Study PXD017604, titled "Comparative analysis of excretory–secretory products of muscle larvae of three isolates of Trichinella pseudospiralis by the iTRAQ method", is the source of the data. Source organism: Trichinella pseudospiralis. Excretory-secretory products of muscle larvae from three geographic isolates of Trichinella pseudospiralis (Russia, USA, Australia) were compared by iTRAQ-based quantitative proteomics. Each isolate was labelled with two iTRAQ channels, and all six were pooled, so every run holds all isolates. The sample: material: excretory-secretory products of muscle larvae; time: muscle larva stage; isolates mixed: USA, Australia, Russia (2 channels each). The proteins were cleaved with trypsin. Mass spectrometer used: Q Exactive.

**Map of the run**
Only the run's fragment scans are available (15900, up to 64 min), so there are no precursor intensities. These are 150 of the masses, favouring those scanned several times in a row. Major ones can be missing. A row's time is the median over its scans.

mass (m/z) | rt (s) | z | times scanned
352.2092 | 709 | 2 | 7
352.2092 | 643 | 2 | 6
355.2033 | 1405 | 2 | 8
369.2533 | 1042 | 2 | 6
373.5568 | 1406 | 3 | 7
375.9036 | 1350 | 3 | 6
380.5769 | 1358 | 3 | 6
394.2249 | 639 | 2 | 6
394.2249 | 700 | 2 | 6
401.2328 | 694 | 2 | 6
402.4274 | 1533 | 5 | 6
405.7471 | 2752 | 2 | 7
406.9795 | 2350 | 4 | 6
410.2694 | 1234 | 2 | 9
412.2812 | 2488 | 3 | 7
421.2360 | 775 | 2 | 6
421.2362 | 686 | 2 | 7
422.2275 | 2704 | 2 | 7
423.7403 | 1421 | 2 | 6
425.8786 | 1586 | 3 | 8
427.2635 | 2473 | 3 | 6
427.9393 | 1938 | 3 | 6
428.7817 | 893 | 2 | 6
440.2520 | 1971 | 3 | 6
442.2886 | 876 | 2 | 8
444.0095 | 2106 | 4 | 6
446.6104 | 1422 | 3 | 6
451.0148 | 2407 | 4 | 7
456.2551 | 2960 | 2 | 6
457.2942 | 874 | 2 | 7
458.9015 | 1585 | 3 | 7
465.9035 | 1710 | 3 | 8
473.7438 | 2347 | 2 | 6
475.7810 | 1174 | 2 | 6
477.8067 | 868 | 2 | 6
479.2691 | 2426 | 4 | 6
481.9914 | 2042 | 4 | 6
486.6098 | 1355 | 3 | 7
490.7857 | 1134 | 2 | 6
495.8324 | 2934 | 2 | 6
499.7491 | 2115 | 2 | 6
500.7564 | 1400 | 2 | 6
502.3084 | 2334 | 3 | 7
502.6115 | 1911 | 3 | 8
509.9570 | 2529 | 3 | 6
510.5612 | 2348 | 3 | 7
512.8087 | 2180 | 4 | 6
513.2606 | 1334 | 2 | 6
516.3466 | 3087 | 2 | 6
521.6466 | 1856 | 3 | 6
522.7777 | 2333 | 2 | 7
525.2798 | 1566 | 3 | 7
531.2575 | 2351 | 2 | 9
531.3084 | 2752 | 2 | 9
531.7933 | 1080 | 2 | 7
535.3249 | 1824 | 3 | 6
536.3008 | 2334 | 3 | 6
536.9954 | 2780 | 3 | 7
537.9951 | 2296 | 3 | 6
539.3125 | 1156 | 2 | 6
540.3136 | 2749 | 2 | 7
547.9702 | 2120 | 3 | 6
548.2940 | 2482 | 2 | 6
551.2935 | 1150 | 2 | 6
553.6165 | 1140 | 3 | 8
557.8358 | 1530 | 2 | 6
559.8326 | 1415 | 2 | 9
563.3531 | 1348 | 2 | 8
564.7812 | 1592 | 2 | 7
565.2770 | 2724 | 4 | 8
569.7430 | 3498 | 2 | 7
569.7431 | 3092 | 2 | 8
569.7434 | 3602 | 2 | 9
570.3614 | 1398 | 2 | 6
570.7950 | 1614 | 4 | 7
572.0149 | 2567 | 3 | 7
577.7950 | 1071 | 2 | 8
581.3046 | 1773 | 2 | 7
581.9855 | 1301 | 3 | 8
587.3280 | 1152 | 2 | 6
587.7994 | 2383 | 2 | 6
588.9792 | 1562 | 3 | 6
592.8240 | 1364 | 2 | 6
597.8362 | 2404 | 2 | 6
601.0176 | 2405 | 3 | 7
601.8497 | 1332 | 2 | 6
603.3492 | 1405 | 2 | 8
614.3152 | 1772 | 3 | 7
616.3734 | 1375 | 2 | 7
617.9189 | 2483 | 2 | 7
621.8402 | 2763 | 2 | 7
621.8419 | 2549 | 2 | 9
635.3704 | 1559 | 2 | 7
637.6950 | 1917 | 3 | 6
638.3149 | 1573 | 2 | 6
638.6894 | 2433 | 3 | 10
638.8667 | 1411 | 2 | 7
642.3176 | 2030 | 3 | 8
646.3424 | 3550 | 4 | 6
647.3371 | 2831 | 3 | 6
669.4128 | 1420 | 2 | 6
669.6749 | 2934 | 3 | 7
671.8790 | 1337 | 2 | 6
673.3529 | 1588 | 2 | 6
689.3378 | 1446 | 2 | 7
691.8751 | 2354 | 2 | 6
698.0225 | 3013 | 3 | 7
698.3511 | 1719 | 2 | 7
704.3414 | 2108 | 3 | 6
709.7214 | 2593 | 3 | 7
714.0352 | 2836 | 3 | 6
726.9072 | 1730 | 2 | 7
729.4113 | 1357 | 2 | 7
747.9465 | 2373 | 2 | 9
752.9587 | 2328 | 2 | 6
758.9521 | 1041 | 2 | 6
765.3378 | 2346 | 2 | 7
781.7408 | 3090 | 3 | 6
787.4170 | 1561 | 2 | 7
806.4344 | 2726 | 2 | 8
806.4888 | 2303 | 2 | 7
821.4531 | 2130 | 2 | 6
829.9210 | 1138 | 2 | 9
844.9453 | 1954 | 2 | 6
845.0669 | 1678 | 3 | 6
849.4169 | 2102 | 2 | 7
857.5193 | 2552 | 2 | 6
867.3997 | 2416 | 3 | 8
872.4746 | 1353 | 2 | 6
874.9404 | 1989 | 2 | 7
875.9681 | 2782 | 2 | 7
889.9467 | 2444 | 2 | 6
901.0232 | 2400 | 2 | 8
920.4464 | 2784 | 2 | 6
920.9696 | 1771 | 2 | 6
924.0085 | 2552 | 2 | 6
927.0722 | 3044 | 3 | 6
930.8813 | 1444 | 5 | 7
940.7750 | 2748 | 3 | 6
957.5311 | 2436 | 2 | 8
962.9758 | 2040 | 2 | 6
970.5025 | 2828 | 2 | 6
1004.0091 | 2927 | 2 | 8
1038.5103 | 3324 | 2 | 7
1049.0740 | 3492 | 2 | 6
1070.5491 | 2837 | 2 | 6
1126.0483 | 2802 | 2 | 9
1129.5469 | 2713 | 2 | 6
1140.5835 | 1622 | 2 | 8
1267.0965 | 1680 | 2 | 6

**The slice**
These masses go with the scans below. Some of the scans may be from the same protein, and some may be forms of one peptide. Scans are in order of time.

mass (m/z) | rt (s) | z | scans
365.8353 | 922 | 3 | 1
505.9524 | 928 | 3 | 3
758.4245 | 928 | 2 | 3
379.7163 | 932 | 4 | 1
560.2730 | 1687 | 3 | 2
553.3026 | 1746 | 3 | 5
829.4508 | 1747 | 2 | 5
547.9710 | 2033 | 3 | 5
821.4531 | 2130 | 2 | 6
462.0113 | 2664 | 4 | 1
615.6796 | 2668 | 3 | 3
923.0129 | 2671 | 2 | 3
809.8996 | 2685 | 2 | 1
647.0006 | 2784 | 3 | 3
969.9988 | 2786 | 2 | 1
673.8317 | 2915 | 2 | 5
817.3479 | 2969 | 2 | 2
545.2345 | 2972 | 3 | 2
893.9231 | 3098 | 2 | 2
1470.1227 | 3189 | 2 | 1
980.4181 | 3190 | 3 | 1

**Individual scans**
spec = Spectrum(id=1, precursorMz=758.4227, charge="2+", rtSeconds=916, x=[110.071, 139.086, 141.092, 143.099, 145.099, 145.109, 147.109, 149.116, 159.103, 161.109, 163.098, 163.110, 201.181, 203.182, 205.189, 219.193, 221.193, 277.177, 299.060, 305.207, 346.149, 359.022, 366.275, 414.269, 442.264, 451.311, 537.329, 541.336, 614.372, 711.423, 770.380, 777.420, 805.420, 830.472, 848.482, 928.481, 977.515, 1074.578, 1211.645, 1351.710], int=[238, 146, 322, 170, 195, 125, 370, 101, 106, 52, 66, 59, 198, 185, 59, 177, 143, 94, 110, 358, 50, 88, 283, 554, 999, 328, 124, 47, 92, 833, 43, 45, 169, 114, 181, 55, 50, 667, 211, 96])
Proposed peptide: [iTRAQ8plex]-HPEHPYK[iTRAQ8plex]
Chance of being right: 0.99
Source protein: Uncharacterized protein (T4A_9511, A0A0V1FH70)
Assignments: [(110.071, "imm H"), (305.207, "whole tag"), (414.269, "a1"), (442.264, "b1"), (451.311, "y1"), (614.372, "y2"), (711.423, "y3"), (777.420, "a4"), (805.420, "b4"), (830.472, "y4-18"), (848.482, "y4"), (977.515, "y5"), (1074.578, "y6")]

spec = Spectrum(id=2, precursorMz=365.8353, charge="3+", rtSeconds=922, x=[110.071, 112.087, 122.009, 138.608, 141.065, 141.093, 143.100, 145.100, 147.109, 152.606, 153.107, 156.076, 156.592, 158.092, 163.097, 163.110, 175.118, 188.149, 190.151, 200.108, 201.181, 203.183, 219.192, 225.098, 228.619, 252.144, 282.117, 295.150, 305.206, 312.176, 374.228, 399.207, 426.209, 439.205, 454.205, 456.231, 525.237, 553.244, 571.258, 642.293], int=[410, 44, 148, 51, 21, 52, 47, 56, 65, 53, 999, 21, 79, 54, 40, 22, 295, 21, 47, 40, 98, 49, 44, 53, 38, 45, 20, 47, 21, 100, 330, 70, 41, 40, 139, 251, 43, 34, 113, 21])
Proposed peptide: [iTRAQ8plex]-C[Methylthio]ADGSHR
Chance of being right: 0.99
Source protein: Uncharacterized protein (T4A_9511, A0A0V1FH70)
Assignments: [(110.071, "imm H"), (112.087, "imm R-17"), (156.592, "y2(2+)"), (158.092, "y1-17"), (175.118, "y1"), (200.108, "y3(2+)"), (225.098, "int(SH)"), (228.619, "y4(2+)"), (282.117, "int(GSH)"), (295.150, "y2-17"), (312.176, "y2"), (399.207, "y3"), (426.209, "a1"), (439.205, "y4-17"), (454.205, "b1"), (456.231, "y4"), (525.237, "b2"), (553.244, "y5-18"), (571.258, "y5"), (642.293, "y6")]

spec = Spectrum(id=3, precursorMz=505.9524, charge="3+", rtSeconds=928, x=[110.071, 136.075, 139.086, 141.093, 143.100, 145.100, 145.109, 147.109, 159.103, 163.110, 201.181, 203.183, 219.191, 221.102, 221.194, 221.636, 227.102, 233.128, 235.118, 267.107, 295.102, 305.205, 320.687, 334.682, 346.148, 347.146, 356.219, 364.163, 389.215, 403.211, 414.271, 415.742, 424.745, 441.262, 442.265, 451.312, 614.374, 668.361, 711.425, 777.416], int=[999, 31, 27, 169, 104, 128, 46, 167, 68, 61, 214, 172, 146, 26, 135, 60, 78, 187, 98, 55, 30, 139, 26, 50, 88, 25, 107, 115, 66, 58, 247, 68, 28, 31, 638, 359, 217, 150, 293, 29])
Same neutral mass as scan 1, in a different charge state and at about the same time. Shared peaks include that scan's b1, y1, y2 and y3.
Proposed peptide: [iTRAQ8plex]-HPEHPYK[iTRAQ8plex]
Chance of being right: 0.95
Source protein: Uncharacterized protein (T4A_9511, A0A0V1FH70)
Assignments: [(110.071, "imm H"), (136.075, "imm Y"), (221.636, "b1(2+)"), (227.102, "int(PE)"), (235.118, "int(HP)"), (267.107, "int(EH)"), (334.682, "b3(2+)"), (356.219, "y3(2+)"), (403.211, "b4(2+)"), (414.271, "a1"), (424.745, "y4(2+)"), (442.265, "b1"), (451.312, "y1"), (614.374, "y2"), (668.361, "b3"), (711.425, "y3")]

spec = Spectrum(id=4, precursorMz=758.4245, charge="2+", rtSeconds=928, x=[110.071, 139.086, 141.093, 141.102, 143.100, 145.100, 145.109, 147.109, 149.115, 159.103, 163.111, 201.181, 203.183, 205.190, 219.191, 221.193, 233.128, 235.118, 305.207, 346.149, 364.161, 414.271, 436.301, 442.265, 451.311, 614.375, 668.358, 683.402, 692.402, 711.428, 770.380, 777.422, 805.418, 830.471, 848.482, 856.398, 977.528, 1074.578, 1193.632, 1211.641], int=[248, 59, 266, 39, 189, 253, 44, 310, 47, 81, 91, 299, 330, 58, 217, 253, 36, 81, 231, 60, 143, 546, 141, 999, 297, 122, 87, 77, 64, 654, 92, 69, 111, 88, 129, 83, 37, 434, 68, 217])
Same neutral mass as scan 3, in a different charge state and at about the same time. The peaks in common include scan 3's b1, b3, y1, y2 and y3.
Proposed peptide: [iTRAQ8plex]-HPEHPYK[iTRAQ8plex]
Chance of being right: 0.99
Source protein: Uncharacterized protein (T4A_9511, A0A0V1FH70)
Assignments: [(110.071, "imm H"), (235.118, "int(HP)"), (305.207, "whole tag"), (414.271, "a1"), (442.265, "b1"), (451.311, "y1"), (614.375, "y2"), (668.358, "b3"), (711.428, "y3"), (777.422, "a4"), (805.418, "b4"), (830.471, "y4-18"), (848.482, "y4"), (977.528, "y5"), (1074.578, "y6")]

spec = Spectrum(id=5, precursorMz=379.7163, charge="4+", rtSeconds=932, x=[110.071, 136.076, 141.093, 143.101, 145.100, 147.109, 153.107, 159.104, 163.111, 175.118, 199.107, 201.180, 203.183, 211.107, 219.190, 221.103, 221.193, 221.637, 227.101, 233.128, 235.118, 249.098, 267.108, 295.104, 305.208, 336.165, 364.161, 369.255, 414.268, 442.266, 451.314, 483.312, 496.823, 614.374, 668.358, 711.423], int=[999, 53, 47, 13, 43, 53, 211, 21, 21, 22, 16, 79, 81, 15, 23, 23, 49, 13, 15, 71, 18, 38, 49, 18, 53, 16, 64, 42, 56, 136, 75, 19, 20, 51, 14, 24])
The same neutral mass as scan 3, in a different charge state and at about the same time. The peaks in common include that scan's b1, b1(2+), b3, y1, y2 and y3.
Proposed peptide: [iTRAQ8plex]-HPEHPYK[iTRAQ8plex]
Chance of being right: 0.95
Source protein: Uncharacterized protein (T4A_9511, A0A0V1FH70)
Assignments: [(110.071, "imm H"), (136.076, "imm Y"), (199.107, "int(PE-28)"), (221.637, "b1(2+)"), (227.101, "int(PE)"), (235.118, "int(HP)"), (267.108, "int(EH)"), (305.208, "whole tag"), (414.268, "a1"), (442.266, "b1"), (451.314, "y1"), (614.374, "y2"), (668.358, "b3"), (711.423, "y3")]

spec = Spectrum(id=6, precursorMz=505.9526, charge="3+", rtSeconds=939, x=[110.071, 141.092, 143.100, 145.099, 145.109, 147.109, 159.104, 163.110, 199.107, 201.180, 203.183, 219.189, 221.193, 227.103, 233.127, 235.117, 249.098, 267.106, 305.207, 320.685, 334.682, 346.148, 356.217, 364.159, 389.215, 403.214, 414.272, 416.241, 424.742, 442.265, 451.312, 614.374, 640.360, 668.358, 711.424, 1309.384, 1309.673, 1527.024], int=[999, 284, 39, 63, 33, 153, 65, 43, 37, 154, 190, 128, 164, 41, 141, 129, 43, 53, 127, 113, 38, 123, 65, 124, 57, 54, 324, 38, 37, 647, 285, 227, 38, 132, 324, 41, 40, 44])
The same neutral mass as scan 5, at another charge and at about the same time. Shared peaks include scan 5's b1, b3, y1, y2 and y3.
Proposed peptide: [iTRAQ8plex]-HPEHPYK[iTRAQ8plex]
Chance of being right: 0.98
Source protein: Uncharacterized protein (T4A_9511, A0A0V1FH70)
Assignments: [(110.071, "imm H"), (235.117, "int(HP)"), (267.106, "int(EH)"), (305.207, "whole tag"), (334.682, "b3(2+)"), (346.148, "int(PEH-18)"), (356.217, "y3(2+)"), (364.159, "int(PEH)"), (403.214, "b4(2+)"), (414.272, "a1"), (424.742, "y4(2+)"), (442.265, "b1"), (451.312, "y1"), (614.374, "y2"), (640.360, "a3"), (668.358, "b3"), (711.424, "y3")]

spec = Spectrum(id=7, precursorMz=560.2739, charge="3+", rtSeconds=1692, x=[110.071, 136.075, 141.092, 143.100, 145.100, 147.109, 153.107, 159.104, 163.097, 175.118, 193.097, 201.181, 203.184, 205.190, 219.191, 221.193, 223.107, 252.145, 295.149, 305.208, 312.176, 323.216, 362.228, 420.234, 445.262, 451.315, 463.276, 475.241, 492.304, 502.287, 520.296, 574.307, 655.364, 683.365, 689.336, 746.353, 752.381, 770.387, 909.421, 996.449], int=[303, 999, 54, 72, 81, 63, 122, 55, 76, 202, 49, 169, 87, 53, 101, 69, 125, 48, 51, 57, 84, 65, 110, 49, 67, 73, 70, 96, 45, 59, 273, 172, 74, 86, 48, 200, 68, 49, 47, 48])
Proposed peptide: [iTRAQ8plex]-GTGYSYGDVYHR
Chance of being right: 0.99
Source protein: Uncharacterized protein (T4A_9511, A0A0V1FH70)
Assignments: [(110.071, "imm H"), (136.075, "imm Y"), (175.118, "y1"), (295.149, "y2-17"), (312.176, "y2"), (362.228, "b1"), (463.276, "b2"), (475.241, "y3"), (492.304, "a3"), (502.287, "b3-18"), (520.296, "b3"), (574.307, "y4"), (683.365, "b4"), (689.336, "y5"), (746.353, "y6"), (752.381, "b5-18"), (770.387, "b5"), (909.421, "y7"), (996.449, "y8")]

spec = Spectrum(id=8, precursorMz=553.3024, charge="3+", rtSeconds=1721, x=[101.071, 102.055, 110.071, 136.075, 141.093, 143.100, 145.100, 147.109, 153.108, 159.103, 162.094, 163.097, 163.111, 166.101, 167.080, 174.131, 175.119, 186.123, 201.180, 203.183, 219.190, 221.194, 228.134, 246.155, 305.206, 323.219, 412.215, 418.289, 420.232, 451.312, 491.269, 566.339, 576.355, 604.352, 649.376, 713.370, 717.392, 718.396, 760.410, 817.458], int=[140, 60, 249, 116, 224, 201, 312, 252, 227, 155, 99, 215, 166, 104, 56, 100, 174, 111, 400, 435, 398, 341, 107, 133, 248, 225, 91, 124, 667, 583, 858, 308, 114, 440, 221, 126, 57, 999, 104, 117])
Proposed peptide: [iTRAQ8plex]-DALNVQM[Oxidation]DK[iTRAQ8plex]
Chance of being right: 0.99
Source protein: Uncharacterized protein (T4A_12700, A0A0V1EDJ0)
Assignments: [(305.206, "whole tag"), (412.215, "y4-18(2+)"), (420.232, "b1"), (451.312, "y1"), (491.269, "b2"), (566.339, "y2"), (576.355, "a3"), (604.352, "b3"), (649.376, "y3-64"), (713.370, "y3"), (718.396, "b4"), (817.458, "b5")]

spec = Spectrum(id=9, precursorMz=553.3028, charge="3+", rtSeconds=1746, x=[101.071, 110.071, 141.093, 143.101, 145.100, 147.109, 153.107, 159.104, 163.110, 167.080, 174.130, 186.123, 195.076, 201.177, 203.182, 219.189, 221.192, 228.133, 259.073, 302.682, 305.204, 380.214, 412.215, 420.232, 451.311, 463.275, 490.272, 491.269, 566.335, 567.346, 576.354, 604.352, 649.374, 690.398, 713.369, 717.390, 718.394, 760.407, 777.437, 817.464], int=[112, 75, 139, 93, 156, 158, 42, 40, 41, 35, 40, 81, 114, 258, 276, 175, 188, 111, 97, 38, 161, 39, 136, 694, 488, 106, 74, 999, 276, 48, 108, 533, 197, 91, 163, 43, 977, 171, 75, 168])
Same precursor as scan 8 and at about the same time. The peaks in common include scan 8's b1, b2, b3, b4, b5, y1, y2 and y3.
Proposed peptide: [iTRAQ8plex]-DALNVQM[Oxidation]DK[iTRAQ8plex]
Chance of being right: 0.99
Source protein: Uncharacterized protein (T4A_12700, A0A0V1EDJ0)
Assignments: [(228.133, "int(LN)"), (412.215, "y4-18(2+)"), (420.232, "b1"), (451.311, "y1"), (463.275, "a2"), (491.269, "b2"), (566.335, "y2"), (576.354, "a3"), (604.352, "b3"), (649.374, "y3-64"), (690.398, "a4"), (713.369, "y3"), (718.394, "b4"), (817.464, "b5")]

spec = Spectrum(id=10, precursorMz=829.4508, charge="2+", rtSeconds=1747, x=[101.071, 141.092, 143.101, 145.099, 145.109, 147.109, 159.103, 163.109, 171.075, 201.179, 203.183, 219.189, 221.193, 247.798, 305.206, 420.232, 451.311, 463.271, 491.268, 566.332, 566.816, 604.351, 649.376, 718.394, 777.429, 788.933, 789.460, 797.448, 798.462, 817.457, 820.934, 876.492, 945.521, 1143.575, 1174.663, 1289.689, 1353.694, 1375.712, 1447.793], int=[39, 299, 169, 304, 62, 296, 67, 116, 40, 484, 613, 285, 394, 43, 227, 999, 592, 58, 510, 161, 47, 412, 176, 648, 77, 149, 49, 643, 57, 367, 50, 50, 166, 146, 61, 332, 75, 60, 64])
Same neutral mass as scan 9, at another charge and at about the same time. Shared peaks include scan 9's b1, b2, b3, b4, b5, y1 and y2.
Proposed peptide: [iTRAQ8plex]-DALNVQM[Oxidation]DK[iTRAQ8plex]
Chance of being right: 0.99
Source protein: Uncharacterized protein (T4A_12700, A0A0V1EDJ0)
Assignments: [(101.071, "imm Q"), (305.206, "whole tag"), (420.232, "b1"), (451.311, "y1"), (463.271, "a2"), (491.268, "b2"), (566.332, "y2"), (604.351, "b3"), (649.376, "y3-64"), (718.394, "b4"), (777.429, "y4-64"), (789.460, "a5"), (797.448, "prec-64(2+)"), (817.457, "b5"), (820.934, "prec-17(2+)"), (876.492, "y5-64"), (945.521, "b6"), (1143.575, "b8-64")]

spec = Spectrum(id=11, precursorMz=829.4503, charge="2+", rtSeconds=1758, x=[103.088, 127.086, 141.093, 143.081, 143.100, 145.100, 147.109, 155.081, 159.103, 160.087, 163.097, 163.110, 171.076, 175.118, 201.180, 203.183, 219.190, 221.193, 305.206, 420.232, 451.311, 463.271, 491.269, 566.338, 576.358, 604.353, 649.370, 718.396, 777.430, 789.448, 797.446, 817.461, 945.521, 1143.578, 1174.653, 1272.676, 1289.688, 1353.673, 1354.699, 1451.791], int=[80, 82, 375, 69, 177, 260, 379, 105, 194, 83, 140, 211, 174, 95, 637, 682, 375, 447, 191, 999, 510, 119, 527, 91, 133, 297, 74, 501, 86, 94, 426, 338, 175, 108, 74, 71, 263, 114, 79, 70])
Same neutral mass as scan 9, in a different charge state and at about the same time. Recurring here: that scan's b1, b2, b3, b4, b5, y1 and y2.
Proposed peptide: [iTRAQ8plex]-DALNVQM[Oxidation]DK[iTRAQ8plex]
Chance of being right: 0.99
Source protein: Uncharacterized protein (T4A_12700, A0A0V1EDJ0)
Assignments: [(420.232, "b1"), (451.311, "y1"), (463.271, "a2"), (491.269, "b2"), (566.338, "y2"), (576.358, "a3"), (604.353, "b3"), (649.370, "y3-64"), (718.396, "b4"), (777.430, "y4-64"), (797.446, "prec-64(2+)"), (817.461, "b5"), (945.521, "b6"), (1143.578, "b8-64"), (1174.653, "y8-64")]

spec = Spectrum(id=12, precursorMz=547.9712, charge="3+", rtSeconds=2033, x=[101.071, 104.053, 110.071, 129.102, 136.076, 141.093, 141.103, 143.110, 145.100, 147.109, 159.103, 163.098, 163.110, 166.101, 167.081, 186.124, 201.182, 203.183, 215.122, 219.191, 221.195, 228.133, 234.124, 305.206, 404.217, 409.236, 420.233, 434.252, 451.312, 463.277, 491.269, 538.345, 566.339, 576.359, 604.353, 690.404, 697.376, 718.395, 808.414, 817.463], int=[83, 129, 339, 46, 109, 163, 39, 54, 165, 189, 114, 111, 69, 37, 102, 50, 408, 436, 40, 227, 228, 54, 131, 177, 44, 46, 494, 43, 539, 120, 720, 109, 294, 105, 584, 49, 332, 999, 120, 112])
Relative to scan 8, this peptide measures about 15.99 Da lighter. Recurring here: that scan's b1, b2, b3, b4, b5, y1 and y2. Moved by the same mass: scan 8's y3 to 697.376.
Proposed peptide: [iTRAQ8plex]-DALNVQMDK[iTRAQ8plex]
Chance of being right: 0.99
Source protein: Uncharacterized protein (T4A_12700, A0A0V1EDJ0)
Assignments: [(101.071, "imm Q"), (104.053, "imm M"), (228.133, "int(LN)"), (305.206, "whole tag"), (404.217, "y4-18(2+)"), (420.233, "b1"), (451.312, "y1"), (463.277, "a2"), (491.269, "b2"), (566.339, "y2"), (576.359, "a3"), (604.353, "b3"), (690.404, "a4"), (697.376, "y3"), (718.395, "b4"), (808.414, "y4-17"), (817.463, "b5")]

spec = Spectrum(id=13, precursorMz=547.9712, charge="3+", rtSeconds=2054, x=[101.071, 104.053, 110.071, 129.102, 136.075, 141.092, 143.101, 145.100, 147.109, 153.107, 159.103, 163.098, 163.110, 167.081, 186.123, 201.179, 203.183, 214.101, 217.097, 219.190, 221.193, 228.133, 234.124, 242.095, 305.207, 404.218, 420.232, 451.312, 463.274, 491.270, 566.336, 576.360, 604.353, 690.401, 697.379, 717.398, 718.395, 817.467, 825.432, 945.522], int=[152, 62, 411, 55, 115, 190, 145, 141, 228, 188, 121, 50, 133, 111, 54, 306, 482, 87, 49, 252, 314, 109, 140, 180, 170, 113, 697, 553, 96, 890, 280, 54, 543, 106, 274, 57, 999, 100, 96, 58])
Same precursor as scan 12 and at about the same time. Recurring here: that scan's b1, b2, b3, b4, b5, y1, y2 and y3.
Proposed peptide: [iTRAQ8plex]-DALNVQMDK[iTRAQ8plex]
Chance of being right: 0.99
Source protein: Uncharacterized protein (T4A_12700, A0A0V1EDJ0)
Assignments: [(101.071, "imm Q"), (104.053, "imm M"), (228.133, "int(LN)"), (305.207, "whole tag"), (404.218, "y4-18(2+)"), (420.232, "b1"), (451.312, "y1"), (463.274, "a2"), (491.270, "b2"), (566.336, "y2"), (576.360, "a3"), (604.353, "b3"), (690.401, "a4"), (697.379, "y3"), (718.395, "b4"), (817.467, "b5"), (825.432, "y4"), (945.522, "b6")]

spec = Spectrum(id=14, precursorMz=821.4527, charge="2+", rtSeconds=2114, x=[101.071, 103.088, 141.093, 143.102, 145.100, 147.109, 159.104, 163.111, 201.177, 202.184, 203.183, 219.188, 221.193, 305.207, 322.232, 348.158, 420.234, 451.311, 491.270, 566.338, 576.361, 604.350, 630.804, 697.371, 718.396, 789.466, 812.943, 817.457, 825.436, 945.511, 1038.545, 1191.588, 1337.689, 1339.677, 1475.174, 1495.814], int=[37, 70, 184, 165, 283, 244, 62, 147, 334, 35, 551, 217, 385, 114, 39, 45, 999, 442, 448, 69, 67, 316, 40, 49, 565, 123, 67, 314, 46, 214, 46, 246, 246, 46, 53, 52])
Same neutral mass as scan 12, at another charge. Shared peaks include that scan's b1, b2, b3, b4, b5, y1, y2 and y3.
Proposed peptide: [iTRAQ8plex]-DALNVQMDK[iTRAQ8plex]
Chance of being right: 0.99
Source protein: Uncharacterized protein (T4A_12700, A0A0V1EDJ0)
Assignments: [(305.207, "whole tag"), (420.234, "b1"), (451.311, "y1"), (491.270, "b2"), (566.338, "y2"), (576.361, "a3"), (604.350, "b3"), (697.371, "y3"), (718.396, "b4"), (789.466, "a5"), (812.943, "prec-17(2+)"), (817.457, "b5"), (825.436, "y4"), (945.511, "b6"), (1038.545, "y6"), (1191.588, "b8")]

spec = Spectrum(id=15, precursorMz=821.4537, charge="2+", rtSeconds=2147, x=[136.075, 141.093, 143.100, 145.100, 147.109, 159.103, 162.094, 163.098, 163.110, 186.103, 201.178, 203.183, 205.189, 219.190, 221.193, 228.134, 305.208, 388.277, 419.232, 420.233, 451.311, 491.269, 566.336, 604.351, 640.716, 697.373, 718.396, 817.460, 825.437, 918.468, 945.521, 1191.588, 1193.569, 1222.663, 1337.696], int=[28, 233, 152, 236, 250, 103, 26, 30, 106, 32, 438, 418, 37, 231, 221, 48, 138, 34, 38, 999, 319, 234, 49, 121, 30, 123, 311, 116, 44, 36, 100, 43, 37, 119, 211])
The same neutral mass as scan 12, at another charge, but 2 min later. The peaks in common include that scan's b1, b2, b3, b4, b5, y1, y2 and y3.
Proposed peptide: [iTRAQ8plex]-DALNVQMDK[iTRAQ8plex]
Chance of being right: 0.99
Source protein: Uncharacterized protein (T4A_12700, A0A0V1EDJ0)
Assignments: [(305.208, "whole tag"), (420.233, "b1"), (451.311, "y1"), (491.269, "b2"), (566.336, "y2"), (604.351, "b3"), (697.373, "y3"), (718.396, "b4"), (817.460, "b5"), (825.437, "y4"), (945.521, "b6"), (1191.588, "b8"), (1222.663, "y8")]

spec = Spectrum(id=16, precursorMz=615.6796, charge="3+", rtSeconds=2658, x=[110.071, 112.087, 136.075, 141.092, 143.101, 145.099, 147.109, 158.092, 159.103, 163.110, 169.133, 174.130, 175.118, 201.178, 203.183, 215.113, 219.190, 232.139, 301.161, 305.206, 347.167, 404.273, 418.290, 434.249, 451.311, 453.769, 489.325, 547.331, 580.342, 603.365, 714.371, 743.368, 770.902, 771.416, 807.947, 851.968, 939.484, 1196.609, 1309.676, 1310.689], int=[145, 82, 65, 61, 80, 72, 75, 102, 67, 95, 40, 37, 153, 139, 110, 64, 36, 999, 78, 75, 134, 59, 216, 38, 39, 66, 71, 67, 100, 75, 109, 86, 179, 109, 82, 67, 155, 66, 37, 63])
Proposed peptide: [iTRAQ8plex]-IANFRPVGPLEN[Deamidated]GR
Chance of being right: 0.99
Source protein: Uncharacterized protein (T4A_9511, A0A0V1FH70)
Assignments: [(112.087, "imm R-17"), (158.092, "y1-17"), (175.118, "y1"), (215.113, "y2-17"), (232.139, "y2"), (347.167, "y3"), (418.290, "b1"), (453.769, "b5(2+)"), (489.325, "b2"), (580.342, "b8(2+)"), (603.365, "b3"), (714.371, "y13(2+)"), (743.368, "y7"), (939.484, "y9")]

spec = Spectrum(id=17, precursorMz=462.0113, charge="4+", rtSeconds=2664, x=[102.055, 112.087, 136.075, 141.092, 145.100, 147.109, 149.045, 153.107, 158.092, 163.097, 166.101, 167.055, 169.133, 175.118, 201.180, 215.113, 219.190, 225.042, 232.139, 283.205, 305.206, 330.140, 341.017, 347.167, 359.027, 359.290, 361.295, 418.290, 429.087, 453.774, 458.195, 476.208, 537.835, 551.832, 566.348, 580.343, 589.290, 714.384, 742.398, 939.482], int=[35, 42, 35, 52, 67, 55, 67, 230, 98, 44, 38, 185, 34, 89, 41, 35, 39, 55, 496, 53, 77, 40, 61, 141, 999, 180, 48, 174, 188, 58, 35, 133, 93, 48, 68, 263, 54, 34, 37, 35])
The same neutral mass as scan 16, at another charge and at about the same time. The peaks in common include scan 16's b1, b5(2+), b8(2+), y1, y2, y3 and y9.
Proposed peptide: [iTRAQ8plex]-IANFRPVGPLEN[Deamidated]GR
Chance of being right: 0.99
Source protein: Uncharacterized protein (T4A_9511, A0A0V1FH70)
Assignments: [(102.055, "imm E"), (112.087, "imm R-17"), (158.092, "y1-17"), (175.118, "y1"), (215.113, "y2-17"), (232.139, "y2"), (330.140, "y3-17"), (347.167, "y3"), (418.290, "b1"), (453.774, "b5(2+)"), (458.195, "y4-18"), (476.208, "y4"), (551.832, "b7(2+)"), (580.343, "b8(2+)"), (589.290, "y5"), (939.482, "y9")]

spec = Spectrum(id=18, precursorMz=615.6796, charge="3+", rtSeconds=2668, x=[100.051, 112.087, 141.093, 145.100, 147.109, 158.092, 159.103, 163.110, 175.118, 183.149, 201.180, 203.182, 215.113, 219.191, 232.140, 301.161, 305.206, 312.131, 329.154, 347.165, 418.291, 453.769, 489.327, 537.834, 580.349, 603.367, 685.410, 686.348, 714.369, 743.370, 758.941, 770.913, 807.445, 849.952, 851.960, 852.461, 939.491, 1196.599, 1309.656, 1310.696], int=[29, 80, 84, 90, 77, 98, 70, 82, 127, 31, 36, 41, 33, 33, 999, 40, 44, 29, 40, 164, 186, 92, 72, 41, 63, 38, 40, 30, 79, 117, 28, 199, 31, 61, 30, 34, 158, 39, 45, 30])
Same precursor as scan 16 and at about the same time. Shared peaks include scan 16's b5(2+), b8(2+), y1, y2, y3, y7, y9 and y13(2+).
Proposed peptide: [iTRAQ8plex]-IANFRPVGPLEN[Deamidated]GR
Chance of being right: 0.99
Source protein: Uncharacterized protein (T4A_9511, A0A0V1FH70)
Assignments: [(112.087, "imm R-17"), (158.092, "y1-17"), (175.118, "y1"), (215.113, "y2-17"), (232.140, "y2"), (329.154, "y3-18"), (347.165, "y3"), (418.291, "b1"), (453.769, "b5(2+)"), (489.327, "b2"), (580.349, "b8(2+)"), (603.367, "b3"), (685.410, "b10(2+)"), (686.348, "y6"), (714.369, "y13(2+)"), (743.370, "y7"), (807.445, "b12(2+)"), (939.491, "y9")]

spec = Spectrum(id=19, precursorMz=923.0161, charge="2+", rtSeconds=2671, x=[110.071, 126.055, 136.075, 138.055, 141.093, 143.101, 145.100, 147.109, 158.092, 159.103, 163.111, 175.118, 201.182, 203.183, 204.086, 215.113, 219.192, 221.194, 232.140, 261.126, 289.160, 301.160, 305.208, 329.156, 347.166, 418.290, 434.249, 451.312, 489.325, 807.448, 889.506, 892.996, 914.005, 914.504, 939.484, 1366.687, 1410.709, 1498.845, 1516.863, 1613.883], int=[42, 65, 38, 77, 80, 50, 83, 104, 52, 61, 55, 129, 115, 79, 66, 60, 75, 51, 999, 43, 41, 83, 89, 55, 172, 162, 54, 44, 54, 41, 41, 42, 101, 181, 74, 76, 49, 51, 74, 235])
Same neutral mass as scan 16, in a different charge state and at about the same time. Shared peaks include that scan's b1, b2, y1, y2, y3 and y9.
Proposed peptide: [iTRAQ8plex]-IANFRPVGPLEN[Deamidated]GR
Chance of being right: 0.85
Source protein: Uncharacterized protein (T4A_9511, A0A0V1FH70)
Assignments: [(158.092, "y1-17"), (175.118, "y1"), (215.113, "y2-17"), (232.140, "y2"), (329.156, "y3-18"), (347.166, "y3"), (418.290, "b1"), (489.325, "b2"), (807.448, "b12(2+)"), (889.506, "b5-17"), (914.005, "prec-18(2+)"), (914.504, "prec-17(2+)"), (939.484, "y9"), (1410.709, "y13-17"), (1498.845, "b11"), (1613.883, "b12")]

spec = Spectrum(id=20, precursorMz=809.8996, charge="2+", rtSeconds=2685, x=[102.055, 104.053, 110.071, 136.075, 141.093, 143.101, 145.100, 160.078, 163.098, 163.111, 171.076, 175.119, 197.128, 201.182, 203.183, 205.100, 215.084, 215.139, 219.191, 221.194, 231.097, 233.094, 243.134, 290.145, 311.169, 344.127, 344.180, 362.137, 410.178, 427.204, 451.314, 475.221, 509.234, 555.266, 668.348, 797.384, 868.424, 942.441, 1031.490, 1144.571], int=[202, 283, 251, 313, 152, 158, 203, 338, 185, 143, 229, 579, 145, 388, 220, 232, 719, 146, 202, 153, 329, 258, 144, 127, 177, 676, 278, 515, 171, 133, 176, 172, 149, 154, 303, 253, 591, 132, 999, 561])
Proposed peptide: MTELLYAELQHDR
Chance of being right: 0.99
Source protein: Uncharacterized protein (T4A_9511, A0A0V1FH70)
Assignments: [(102.055, "imm E"), (104.053, "imm M"), (110.071, "imm H"), (136.075, "imm Y"), (175.119, "y1"), (205.100, "a2"), (215.084, "b2-18"), (215.139, "int(EL-28)"), (231.097, "int(TE)"), (233.094, "b2"), (243.134, "int(EL)"), (290.145, "y2"), (344.127, "b3-18"), (344.180, "int(TEL)"), (362.137, "b3"), (410.178, "y3-17"), (427.204, "y3"), (475.221, "b4"), (555.266, "y4"), (668.348, "y5"), (797.384, "y6"), (868.424, "y7"), (1031.490, "y8"), (1144.571, "y9")]

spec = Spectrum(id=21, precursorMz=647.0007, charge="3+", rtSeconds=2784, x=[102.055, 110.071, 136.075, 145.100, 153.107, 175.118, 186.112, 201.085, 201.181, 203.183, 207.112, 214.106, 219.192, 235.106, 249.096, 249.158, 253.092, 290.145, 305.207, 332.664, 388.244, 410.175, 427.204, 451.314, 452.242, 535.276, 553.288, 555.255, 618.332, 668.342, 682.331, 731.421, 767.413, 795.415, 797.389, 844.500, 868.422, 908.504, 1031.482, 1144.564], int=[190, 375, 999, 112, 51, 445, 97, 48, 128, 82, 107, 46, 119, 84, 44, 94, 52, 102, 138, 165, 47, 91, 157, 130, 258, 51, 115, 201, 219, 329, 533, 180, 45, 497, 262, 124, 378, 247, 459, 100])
Compared with scan 20, the neutral mass is about 320.20 Da heavier. Shared peaks include scan 20's y2, y3, y4, y5, y6, y7, y8 and y9. Shifted by that mass: that scan's b2 to 553.288, b3 to 682.331, b4 to 795.415.
Proposed peptide: [iTRAQ8plex]-M[Oxidation]TELLYAELQHDR
Chance of being right: 0.99
Source protein: Uncharacterized protein (T4A_9511, A0A0V1FH70)
Assignments: [(102.055, "imm E"), (110.071, "imm H"), (136.075, "imm Y"), (175.118, "y1"), (201.085, "int(AE)"), (207.112, "int(YA-28)"), (214.106, "y3(2+)"), (235.106, "int(YA)"), (253.092, "int(HD)"), (290.145, "y2"), (410.175, "y3-17"), (427.204, "y3"), (452.242, "b1"), (535.276, "b2-18"), (553.288, "b2"), (555.255, "y4"), (618.332, "b3-64"), (668.342, "y5"), (682.331, "b3"), (731.421, "b4-64"), (795.415, "b4"), (797.389, "y6"), (844.500, "b5-64"), (868.422, "y7"), (908.504, "b5"), (1031.482, "y8"), (1144.564, "y9")]

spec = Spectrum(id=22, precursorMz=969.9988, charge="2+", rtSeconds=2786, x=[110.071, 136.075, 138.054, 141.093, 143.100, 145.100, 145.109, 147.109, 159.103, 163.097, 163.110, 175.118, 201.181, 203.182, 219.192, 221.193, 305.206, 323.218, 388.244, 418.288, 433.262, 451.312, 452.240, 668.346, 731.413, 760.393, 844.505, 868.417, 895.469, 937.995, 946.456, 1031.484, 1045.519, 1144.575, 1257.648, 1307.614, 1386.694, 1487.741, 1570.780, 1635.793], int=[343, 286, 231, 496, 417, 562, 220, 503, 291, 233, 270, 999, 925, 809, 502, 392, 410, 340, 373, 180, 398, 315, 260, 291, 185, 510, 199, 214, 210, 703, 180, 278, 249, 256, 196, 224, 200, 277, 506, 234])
The same neutral mass as scan 21, at another charge and at about the same time. The peaks in common include scan 21's b1, y1, y5, y7, y8 and y9.
Proposed peptide: [iTRAQ8plex]-M[Oxidation]TELLYAELQHDR
Chance of being right: 0.99
Source protein: Uncharacterized protein (T4A_9511, A0A0V1FH70)
Assignments: [(110.071, "imm H"), (136.075, "imm Y"), (175.118, "y1"), (452.240, "b1"), (668.346, "y5"), (844.505, "b5-64"), (868.417, "y7"), (937.995, "prec-64(2+)"), (1031.484, "y8"), (1144.575, "y9"), (1257.648, "y10"), (1386.694, "y11"), (1487.741, "y12")]

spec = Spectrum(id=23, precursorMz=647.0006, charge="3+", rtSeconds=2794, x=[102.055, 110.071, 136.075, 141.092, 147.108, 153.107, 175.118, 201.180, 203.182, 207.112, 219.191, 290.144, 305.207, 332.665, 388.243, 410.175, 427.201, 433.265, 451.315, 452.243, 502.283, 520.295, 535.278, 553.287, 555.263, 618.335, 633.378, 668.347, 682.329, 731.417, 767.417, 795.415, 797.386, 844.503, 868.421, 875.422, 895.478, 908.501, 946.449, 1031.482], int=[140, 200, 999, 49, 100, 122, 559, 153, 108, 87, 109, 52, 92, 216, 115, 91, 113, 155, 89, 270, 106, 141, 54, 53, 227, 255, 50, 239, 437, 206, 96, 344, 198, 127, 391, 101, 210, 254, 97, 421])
Same precursor as scan 21 and at about the same time. The peaks in common include scan 21's y1, y2, y3, y4, y5, y6, y7 and y8.
Proposed peptide: [iTRAQ8plex]-M[Oxidation]TELLYAELQHDR
Chance of being right: 0.99
Source protein: Uncharacterized protein (T4A_9511, A0A0V1FH70)
Assignments: [(102.055, "imm E"), (110.071, "imm H"), (136.075, "imm Y"), (175.118, "y1"), (290.144, "y2"), (410.175, "y3-17"), (427.201, "y3"), (452.243, "b1"), (535.278, "b2-18"), (553.287, "b2"), (555.263, "y4"), (618.335, "b3-64"), (668.347, "y5"), (682.329, "b3"), (731.417, "b4-64"), (767.417, "a4"), (795.415, "b4"), (797.386, "y6"), (844.503, "b5-64"), (868.421, "y7"), (908.501, "b5"), (1031.482, "y8")]

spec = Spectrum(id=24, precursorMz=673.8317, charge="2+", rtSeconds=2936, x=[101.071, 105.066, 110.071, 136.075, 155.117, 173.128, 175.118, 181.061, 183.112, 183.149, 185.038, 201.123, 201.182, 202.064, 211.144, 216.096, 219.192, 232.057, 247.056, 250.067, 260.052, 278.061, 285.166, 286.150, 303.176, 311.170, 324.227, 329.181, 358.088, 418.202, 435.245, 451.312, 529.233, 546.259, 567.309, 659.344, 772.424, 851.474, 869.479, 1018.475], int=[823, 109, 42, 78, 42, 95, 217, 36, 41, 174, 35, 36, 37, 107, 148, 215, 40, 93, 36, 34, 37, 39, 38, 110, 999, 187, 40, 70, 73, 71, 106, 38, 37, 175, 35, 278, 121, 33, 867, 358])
Proposed peptide: LSQC[Methylthio]PLLQDQR
Chance of being right: 0.99
Source protein: Uncharacterized protein (T4A_9511, A0A0V1FH70)
Assignments: [(101.071, "imm Q"), (173.128, "a2"), (175.118, "y1"), (183.112, "b2-18"), (183.149, "int(PL-28)"), (201.123, "b2"), (211.144, "int(PL)"), (216.096, "int(SQ)"), (247.056, "int(C[Methylthio]P)"), (250.067, "int(QC[Methylthio]-28)"), (278.061, "int(QC[Methylthio])"), (285.166, "y2-18"), (286.150, "y2-17"), (303.176, "y2"), (311.170, "b3-18"), (324.227, "int(PLL)"), (329.181, "b3"), (418.202, "y3"), (435.245, "y7(2+)"), (529.233, "y4-17"), (546.259, "y4"), (567.309, "int(PLLQD)"), (659.344, "y5"), (772.424, "y6"), (851.474, "y7-18"), (869.479, "y7"), (1018.475, "y8")]

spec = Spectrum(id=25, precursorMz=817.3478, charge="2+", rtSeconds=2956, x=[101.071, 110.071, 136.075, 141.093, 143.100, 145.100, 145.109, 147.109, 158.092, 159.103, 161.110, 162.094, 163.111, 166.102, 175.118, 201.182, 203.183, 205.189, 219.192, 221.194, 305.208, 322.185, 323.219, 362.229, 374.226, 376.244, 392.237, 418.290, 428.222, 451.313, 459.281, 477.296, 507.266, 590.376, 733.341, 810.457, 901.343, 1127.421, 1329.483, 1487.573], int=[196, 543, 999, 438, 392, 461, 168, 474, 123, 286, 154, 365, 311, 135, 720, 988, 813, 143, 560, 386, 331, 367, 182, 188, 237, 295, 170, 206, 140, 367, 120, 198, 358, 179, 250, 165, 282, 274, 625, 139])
Proposed peptide: [iTRAQ8plex]-SDC[Methylthio]MNPC[Methylthio]LAQR
Chance of being right: 0.70
Source protein: Uncharacterized protein (T4A_12700, A0A0V1EDJ0), if the peptide is right
Assignments: [(101.071, "imm Q"), (158.092, "y1-17"), (175.118, "y1"), (305.208, "whole tag"), (392.237, "b1"), (507.266, "b2"), (733.341, "y6"), (901.343, "b5"), (1127.421, "y9")]

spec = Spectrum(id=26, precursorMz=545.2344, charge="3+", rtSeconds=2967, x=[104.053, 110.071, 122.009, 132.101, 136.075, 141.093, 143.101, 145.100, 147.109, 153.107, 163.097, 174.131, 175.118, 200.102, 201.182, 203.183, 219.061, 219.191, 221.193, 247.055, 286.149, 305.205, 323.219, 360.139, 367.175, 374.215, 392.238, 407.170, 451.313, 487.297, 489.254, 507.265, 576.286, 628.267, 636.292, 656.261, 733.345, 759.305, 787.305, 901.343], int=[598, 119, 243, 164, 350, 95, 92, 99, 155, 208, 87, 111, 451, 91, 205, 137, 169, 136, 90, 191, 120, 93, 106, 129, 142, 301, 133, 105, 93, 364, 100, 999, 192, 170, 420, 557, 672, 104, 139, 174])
Proposed peptide: [iTRAQ8plex]-SDC[Methylthio]MNPC[Methylthio]LAQR
Chance of being right: 0.99
Source protein: Uncharacterized protein (T4A_12700, A0A0V1EDJ0)
Assignments: [(104.053, "imm M"), (175.118, "y1"), (200.102, "int(AQ)"), (219.061, "int(PC[Methylthio]-28)"), (247.055, "int(PC[Methylthio])"), (286.149, "y2-17"), (360.139, "int(PC[Methylthio]L)"), (367.175, "y6(2+)"), (374.215, "y3"), (392.238, "b1"), (487.297, "y4"), (489.254, "b2-18"), (507.265, "b2"), (628.267, "a3"), (636.292, "y5"), (656.261, "b3"), (733.345, "y6"), (759.305, "a4"), (787.305, "b4"), (901.343, "b5")]

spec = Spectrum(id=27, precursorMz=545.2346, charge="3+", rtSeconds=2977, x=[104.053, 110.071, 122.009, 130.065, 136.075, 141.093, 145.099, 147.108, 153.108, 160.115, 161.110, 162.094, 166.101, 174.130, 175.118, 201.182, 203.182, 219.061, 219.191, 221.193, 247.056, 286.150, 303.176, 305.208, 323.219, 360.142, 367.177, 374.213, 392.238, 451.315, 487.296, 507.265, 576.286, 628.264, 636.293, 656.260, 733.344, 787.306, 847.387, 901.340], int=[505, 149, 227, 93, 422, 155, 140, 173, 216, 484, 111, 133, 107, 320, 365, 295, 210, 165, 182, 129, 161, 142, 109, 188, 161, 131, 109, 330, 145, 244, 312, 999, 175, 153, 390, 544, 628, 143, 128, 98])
The same precursor as scan 26 and at about the same time. The peaks in common include that scan's b4, b5, y1, y3, y4, y5, y6 and y6(2+).
Proposed peptide: [iTRAQ8plex]-SDC[Methylthio]MNPC[Methylthio]LAQR
Chance of being right: 0.99
Source protein: Uncharacterized protein (T4A_12700, A0A0V1EDJ0)
Assignments: [(104.053, "imm M"), (175.118, "y1"), (219.061, "int(PC[Methylthio]-28)"), (247.056, "int(PC[Methylthio])"), (286.150, "y2-17"), (303.176, "y2"), (305.208, "whole tag"), (360.142, "int(PC[Methylthio]L)"), (367.177, "y6(2+)"), (374.213, "y3"), (487.296, "y4"), (507.265, "b2"), (628.264, "a3"), (636.293, "y5"), (656.260, "b3"), (733.344, "y6"), (787.306, "b4"), (847.387, "y7"), (901.340, "b5")]

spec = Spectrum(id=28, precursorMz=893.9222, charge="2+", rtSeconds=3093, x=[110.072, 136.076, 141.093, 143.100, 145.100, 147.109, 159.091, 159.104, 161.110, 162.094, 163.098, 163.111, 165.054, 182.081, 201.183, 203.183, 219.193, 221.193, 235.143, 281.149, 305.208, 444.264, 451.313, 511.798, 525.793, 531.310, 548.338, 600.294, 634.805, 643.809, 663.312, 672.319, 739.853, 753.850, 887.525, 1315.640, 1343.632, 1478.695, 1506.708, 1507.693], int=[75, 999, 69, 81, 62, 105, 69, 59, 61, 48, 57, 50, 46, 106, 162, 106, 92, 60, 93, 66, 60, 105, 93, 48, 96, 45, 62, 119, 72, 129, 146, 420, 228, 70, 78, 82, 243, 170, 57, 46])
Proposed peptide: [iTRAQ8plex]-SRPIEYC[Methylthio]SGYVY
Chance of being right: 0.99
Source protein: Uncharacterized protein (T4A_9511, A0A0V1FH70)
Assignments: [(136.076, "imm Y"), (182.081, "y1"), (281.149, "y2"), (525.793, "b6(2+)"), (531.310, "b2-17"), (548.338, "b2"), (600.294, "b7(2+)"), (634.805, "b8-18(2+)"), (643.809, "b8(2+)"), (663.312, "b9-18(2+)"), (672.319, "b9(2+)"), (753.850, "b10(2+)"), (887.525, "b5"), (1315.640, "a9"), (1343.632, "b9"), (1478.695, "a10"), (1506.708, "b10")]

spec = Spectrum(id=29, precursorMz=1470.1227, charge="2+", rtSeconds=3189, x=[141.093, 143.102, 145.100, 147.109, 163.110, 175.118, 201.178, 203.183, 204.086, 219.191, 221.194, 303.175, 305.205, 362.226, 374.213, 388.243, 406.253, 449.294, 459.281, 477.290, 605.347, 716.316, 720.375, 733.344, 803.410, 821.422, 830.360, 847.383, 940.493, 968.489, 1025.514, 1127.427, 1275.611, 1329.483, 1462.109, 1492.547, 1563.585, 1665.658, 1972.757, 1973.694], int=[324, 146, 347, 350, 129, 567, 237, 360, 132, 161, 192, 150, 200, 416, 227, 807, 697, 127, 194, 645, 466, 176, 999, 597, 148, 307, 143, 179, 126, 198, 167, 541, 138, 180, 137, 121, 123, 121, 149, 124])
Compared with scan 27, the neutral mass is about 1305.55 Da heavier. Shared peaks include that scan's y1, y2, y3, y6 and y7.
Proposed peptide: [iTRAQ8plex]-TAQDTFGSYTAYSDC[Methylthio]MNPC[Methylthio]LAQR
Chance of being right: 0.99
Source protein: Uncharacterized protein (T4A_12700, A0A0V1EDJ0)
Assignments: [(175.118, "y1"), (303.175, "y2"), (374.213, "y3"), (406.253, "b1"), (449.294, "a2"), (459.281, "b2-18"), (477.290, "b2"), (605.347, "b3"), (716.316, "y6-17"), (720.375, "b4"), (733.344, "y6"), (803.410, "b5-18"), (821.422, "b5"), (830.360, "y7-17"), (847.383, "y7"), (940.493, "a6"), (968.489, "b6"), (1025.514, "b7"), (1127.427, "y9"), (1275.611, "b9"), (1329.483, "y11"), (1492.547, "y12"), (1563.585, "y13")]

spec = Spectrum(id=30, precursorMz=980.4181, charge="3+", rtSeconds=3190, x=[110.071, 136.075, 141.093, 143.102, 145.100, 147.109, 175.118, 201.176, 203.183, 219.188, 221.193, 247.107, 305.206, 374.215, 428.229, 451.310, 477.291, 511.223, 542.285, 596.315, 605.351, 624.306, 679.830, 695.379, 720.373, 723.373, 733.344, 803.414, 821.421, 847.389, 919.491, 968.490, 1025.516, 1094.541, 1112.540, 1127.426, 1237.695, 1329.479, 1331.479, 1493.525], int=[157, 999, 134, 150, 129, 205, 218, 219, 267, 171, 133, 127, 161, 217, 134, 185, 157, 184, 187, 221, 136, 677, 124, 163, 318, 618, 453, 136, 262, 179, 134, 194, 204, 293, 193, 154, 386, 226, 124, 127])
Same neutral mass as scan 29, at another charge and at about the same time. The peaks in common include scan 29's b6, b7, y1, y3, y6, y7, y9 and y11.
Proposed peptide: [iTRAQ8plex]-TAQDTFGSYTAYSDC[Methylthio]MNPC[Methylthio]LAQR
Chance of being right: 0.99
Source protein: Uncharacterized protein (T4A_12700, A0A0V1EDJ0)
Assignments: [(136.075, "imm Y"), (175.118, "y1"), (374.215, "y3"), (477.291, "b2"), (605.351, "b3"), (720.373, "b4"), (733.344, "y6"), (803.414, "b5-18"), (821.421, "b5"), (847.389, "y7"), (968.490, "b6"), (1025.516, "b7"), (1094.541, "b8-18"), (1112.540, "b8"), (1127.426, "y9"), (1329.479, "y11")]

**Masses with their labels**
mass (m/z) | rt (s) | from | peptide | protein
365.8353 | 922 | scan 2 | [iTRAQ8plex]-C[Methylthio]ADGSHR | Uncharacterized protein (A0A0V1FH70)
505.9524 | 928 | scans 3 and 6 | [iTRAQ8plex]-HPEHPYK[iTRAQ8plex] | Uncharacterized protein (A0A0V1FH70)
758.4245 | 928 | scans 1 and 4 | [iTRAQ8plex]-HPEHPYK[iTRAQ8plex] | Uncharacterized protein (A0A0V1FH70)
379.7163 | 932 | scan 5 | [iTRAQ8plex]-HPEHPYK[iTRAQ8plex] | Uncharacterized protein (A0A0V1FH70)
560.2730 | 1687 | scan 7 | [iTRAQ8plex]-GTGYSYGDVYHR | Uncharacterized protein (A0A0V1FH70)
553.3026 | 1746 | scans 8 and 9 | [iTRAQ8plex]-DALNVQM[Oxidation]DK[iTRAQ8plex] | Uncharacterized protein (A0A0V1EDJ0)
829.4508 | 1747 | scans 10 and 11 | [iTRAQ8plex]-DALNVQM[Oxidation]DK[iTRAQ8plex] | Uncharacterized protein (A0A0V1EDJ0)
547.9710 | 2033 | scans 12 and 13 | [iTRAQ8plex]-DALNVQMDK[iTRAQ8plex] | Uncharacterized protein (A0A0V1EDJ0)
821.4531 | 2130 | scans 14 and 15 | [iTRAQ8plex]-DALNVQMDK[iTRAQ8plex] | Uncharacterized protein (A0A0V1EDJ0)
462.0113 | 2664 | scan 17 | [iTRAQ8plex]-IANFRPVGPLEN[Deamidated]GR | Uncharacterized protein (A0A0V1FH70)
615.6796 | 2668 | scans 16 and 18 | [iTRAQ8plex]-IANFRPVGPLEN[Deamidated]GR | Uncharacterized protein (A0A0V1FH70)
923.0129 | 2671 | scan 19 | [iTRAQ8plex]-IANFRPVGPLEN[Deamidated]GR | Uncharacterized protein (A0A0V1FH70)
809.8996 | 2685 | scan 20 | MTELLYAELQHDR | Uncharacterized protein (A0A0V1FH70)
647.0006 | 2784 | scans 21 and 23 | [iTRAQ8plex]-M[Oxidation]TELLYAELQHDR | Uncharacterized protein (A0A0V1FH70)
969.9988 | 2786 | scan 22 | [iTRAQ8plex]-M[Oxidation]TELLYAELQHDR | Uncharacterized protein (A0A0V1FH70)
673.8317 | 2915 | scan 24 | LSQC[Methylthio]PLLQDQR | Uncharacterized protein (A0A0V1FH70)
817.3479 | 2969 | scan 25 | [iTRAQ8plex]-SDC[Methylthio]MNPC[Methylthio]LAQR (uncertain) | Uncharacterized protein (A0A0V1EDJ0), if the peptide is right
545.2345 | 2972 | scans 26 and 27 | [iTRAQ8plex]-SDC[Methylthio]MNPC[Methylthio]LAQR | Uncharacterized protein (A0A0V1EDJ0)
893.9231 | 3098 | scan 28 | [iTRAQ8plex]-SRPIEYC[Methylthio]SGYVY | Uncharacterized protein (A0A0V1FH70)
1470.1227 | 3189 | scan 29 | [iTRAQ8plex]-TAQDTFGSYTAYSDC[Methylthio]MNPC[Methylthio]LAQR | Uncharacterized protein (A0A0V1EDJ0)
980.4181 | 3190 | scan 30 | [iTRAQ8plex]-TAQDTFGSYTAYSDC[Methylthio]MNPC[Methylthio]LAQR | Uncharacterized protein (A0A0V1EDJ0)

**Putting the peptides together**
- Scans 1, 2, 3, 4, 5, 6, 7, 16, 17, 18, 19, 20, 21, 22, 23, 24 and 28: 7 peptides of Uncharacterized protein (T4A_9511, A0A0V1FH70). These scans cover residues 56-62, 64-76, 91-102, 115-126, 180-193, 216-226 and 245-251 of its 288 residues.
- Scans 8, 9, 10, 11, 12, 13, 14, 15, 26, 27, 29 and 30: 3 peptides of Uncharacterized protein (T4A_12700, A0A0V1EDJ0). These scans cover residues 82-90 and 111-133 of its 145 residues. Scan 25 may belong here too.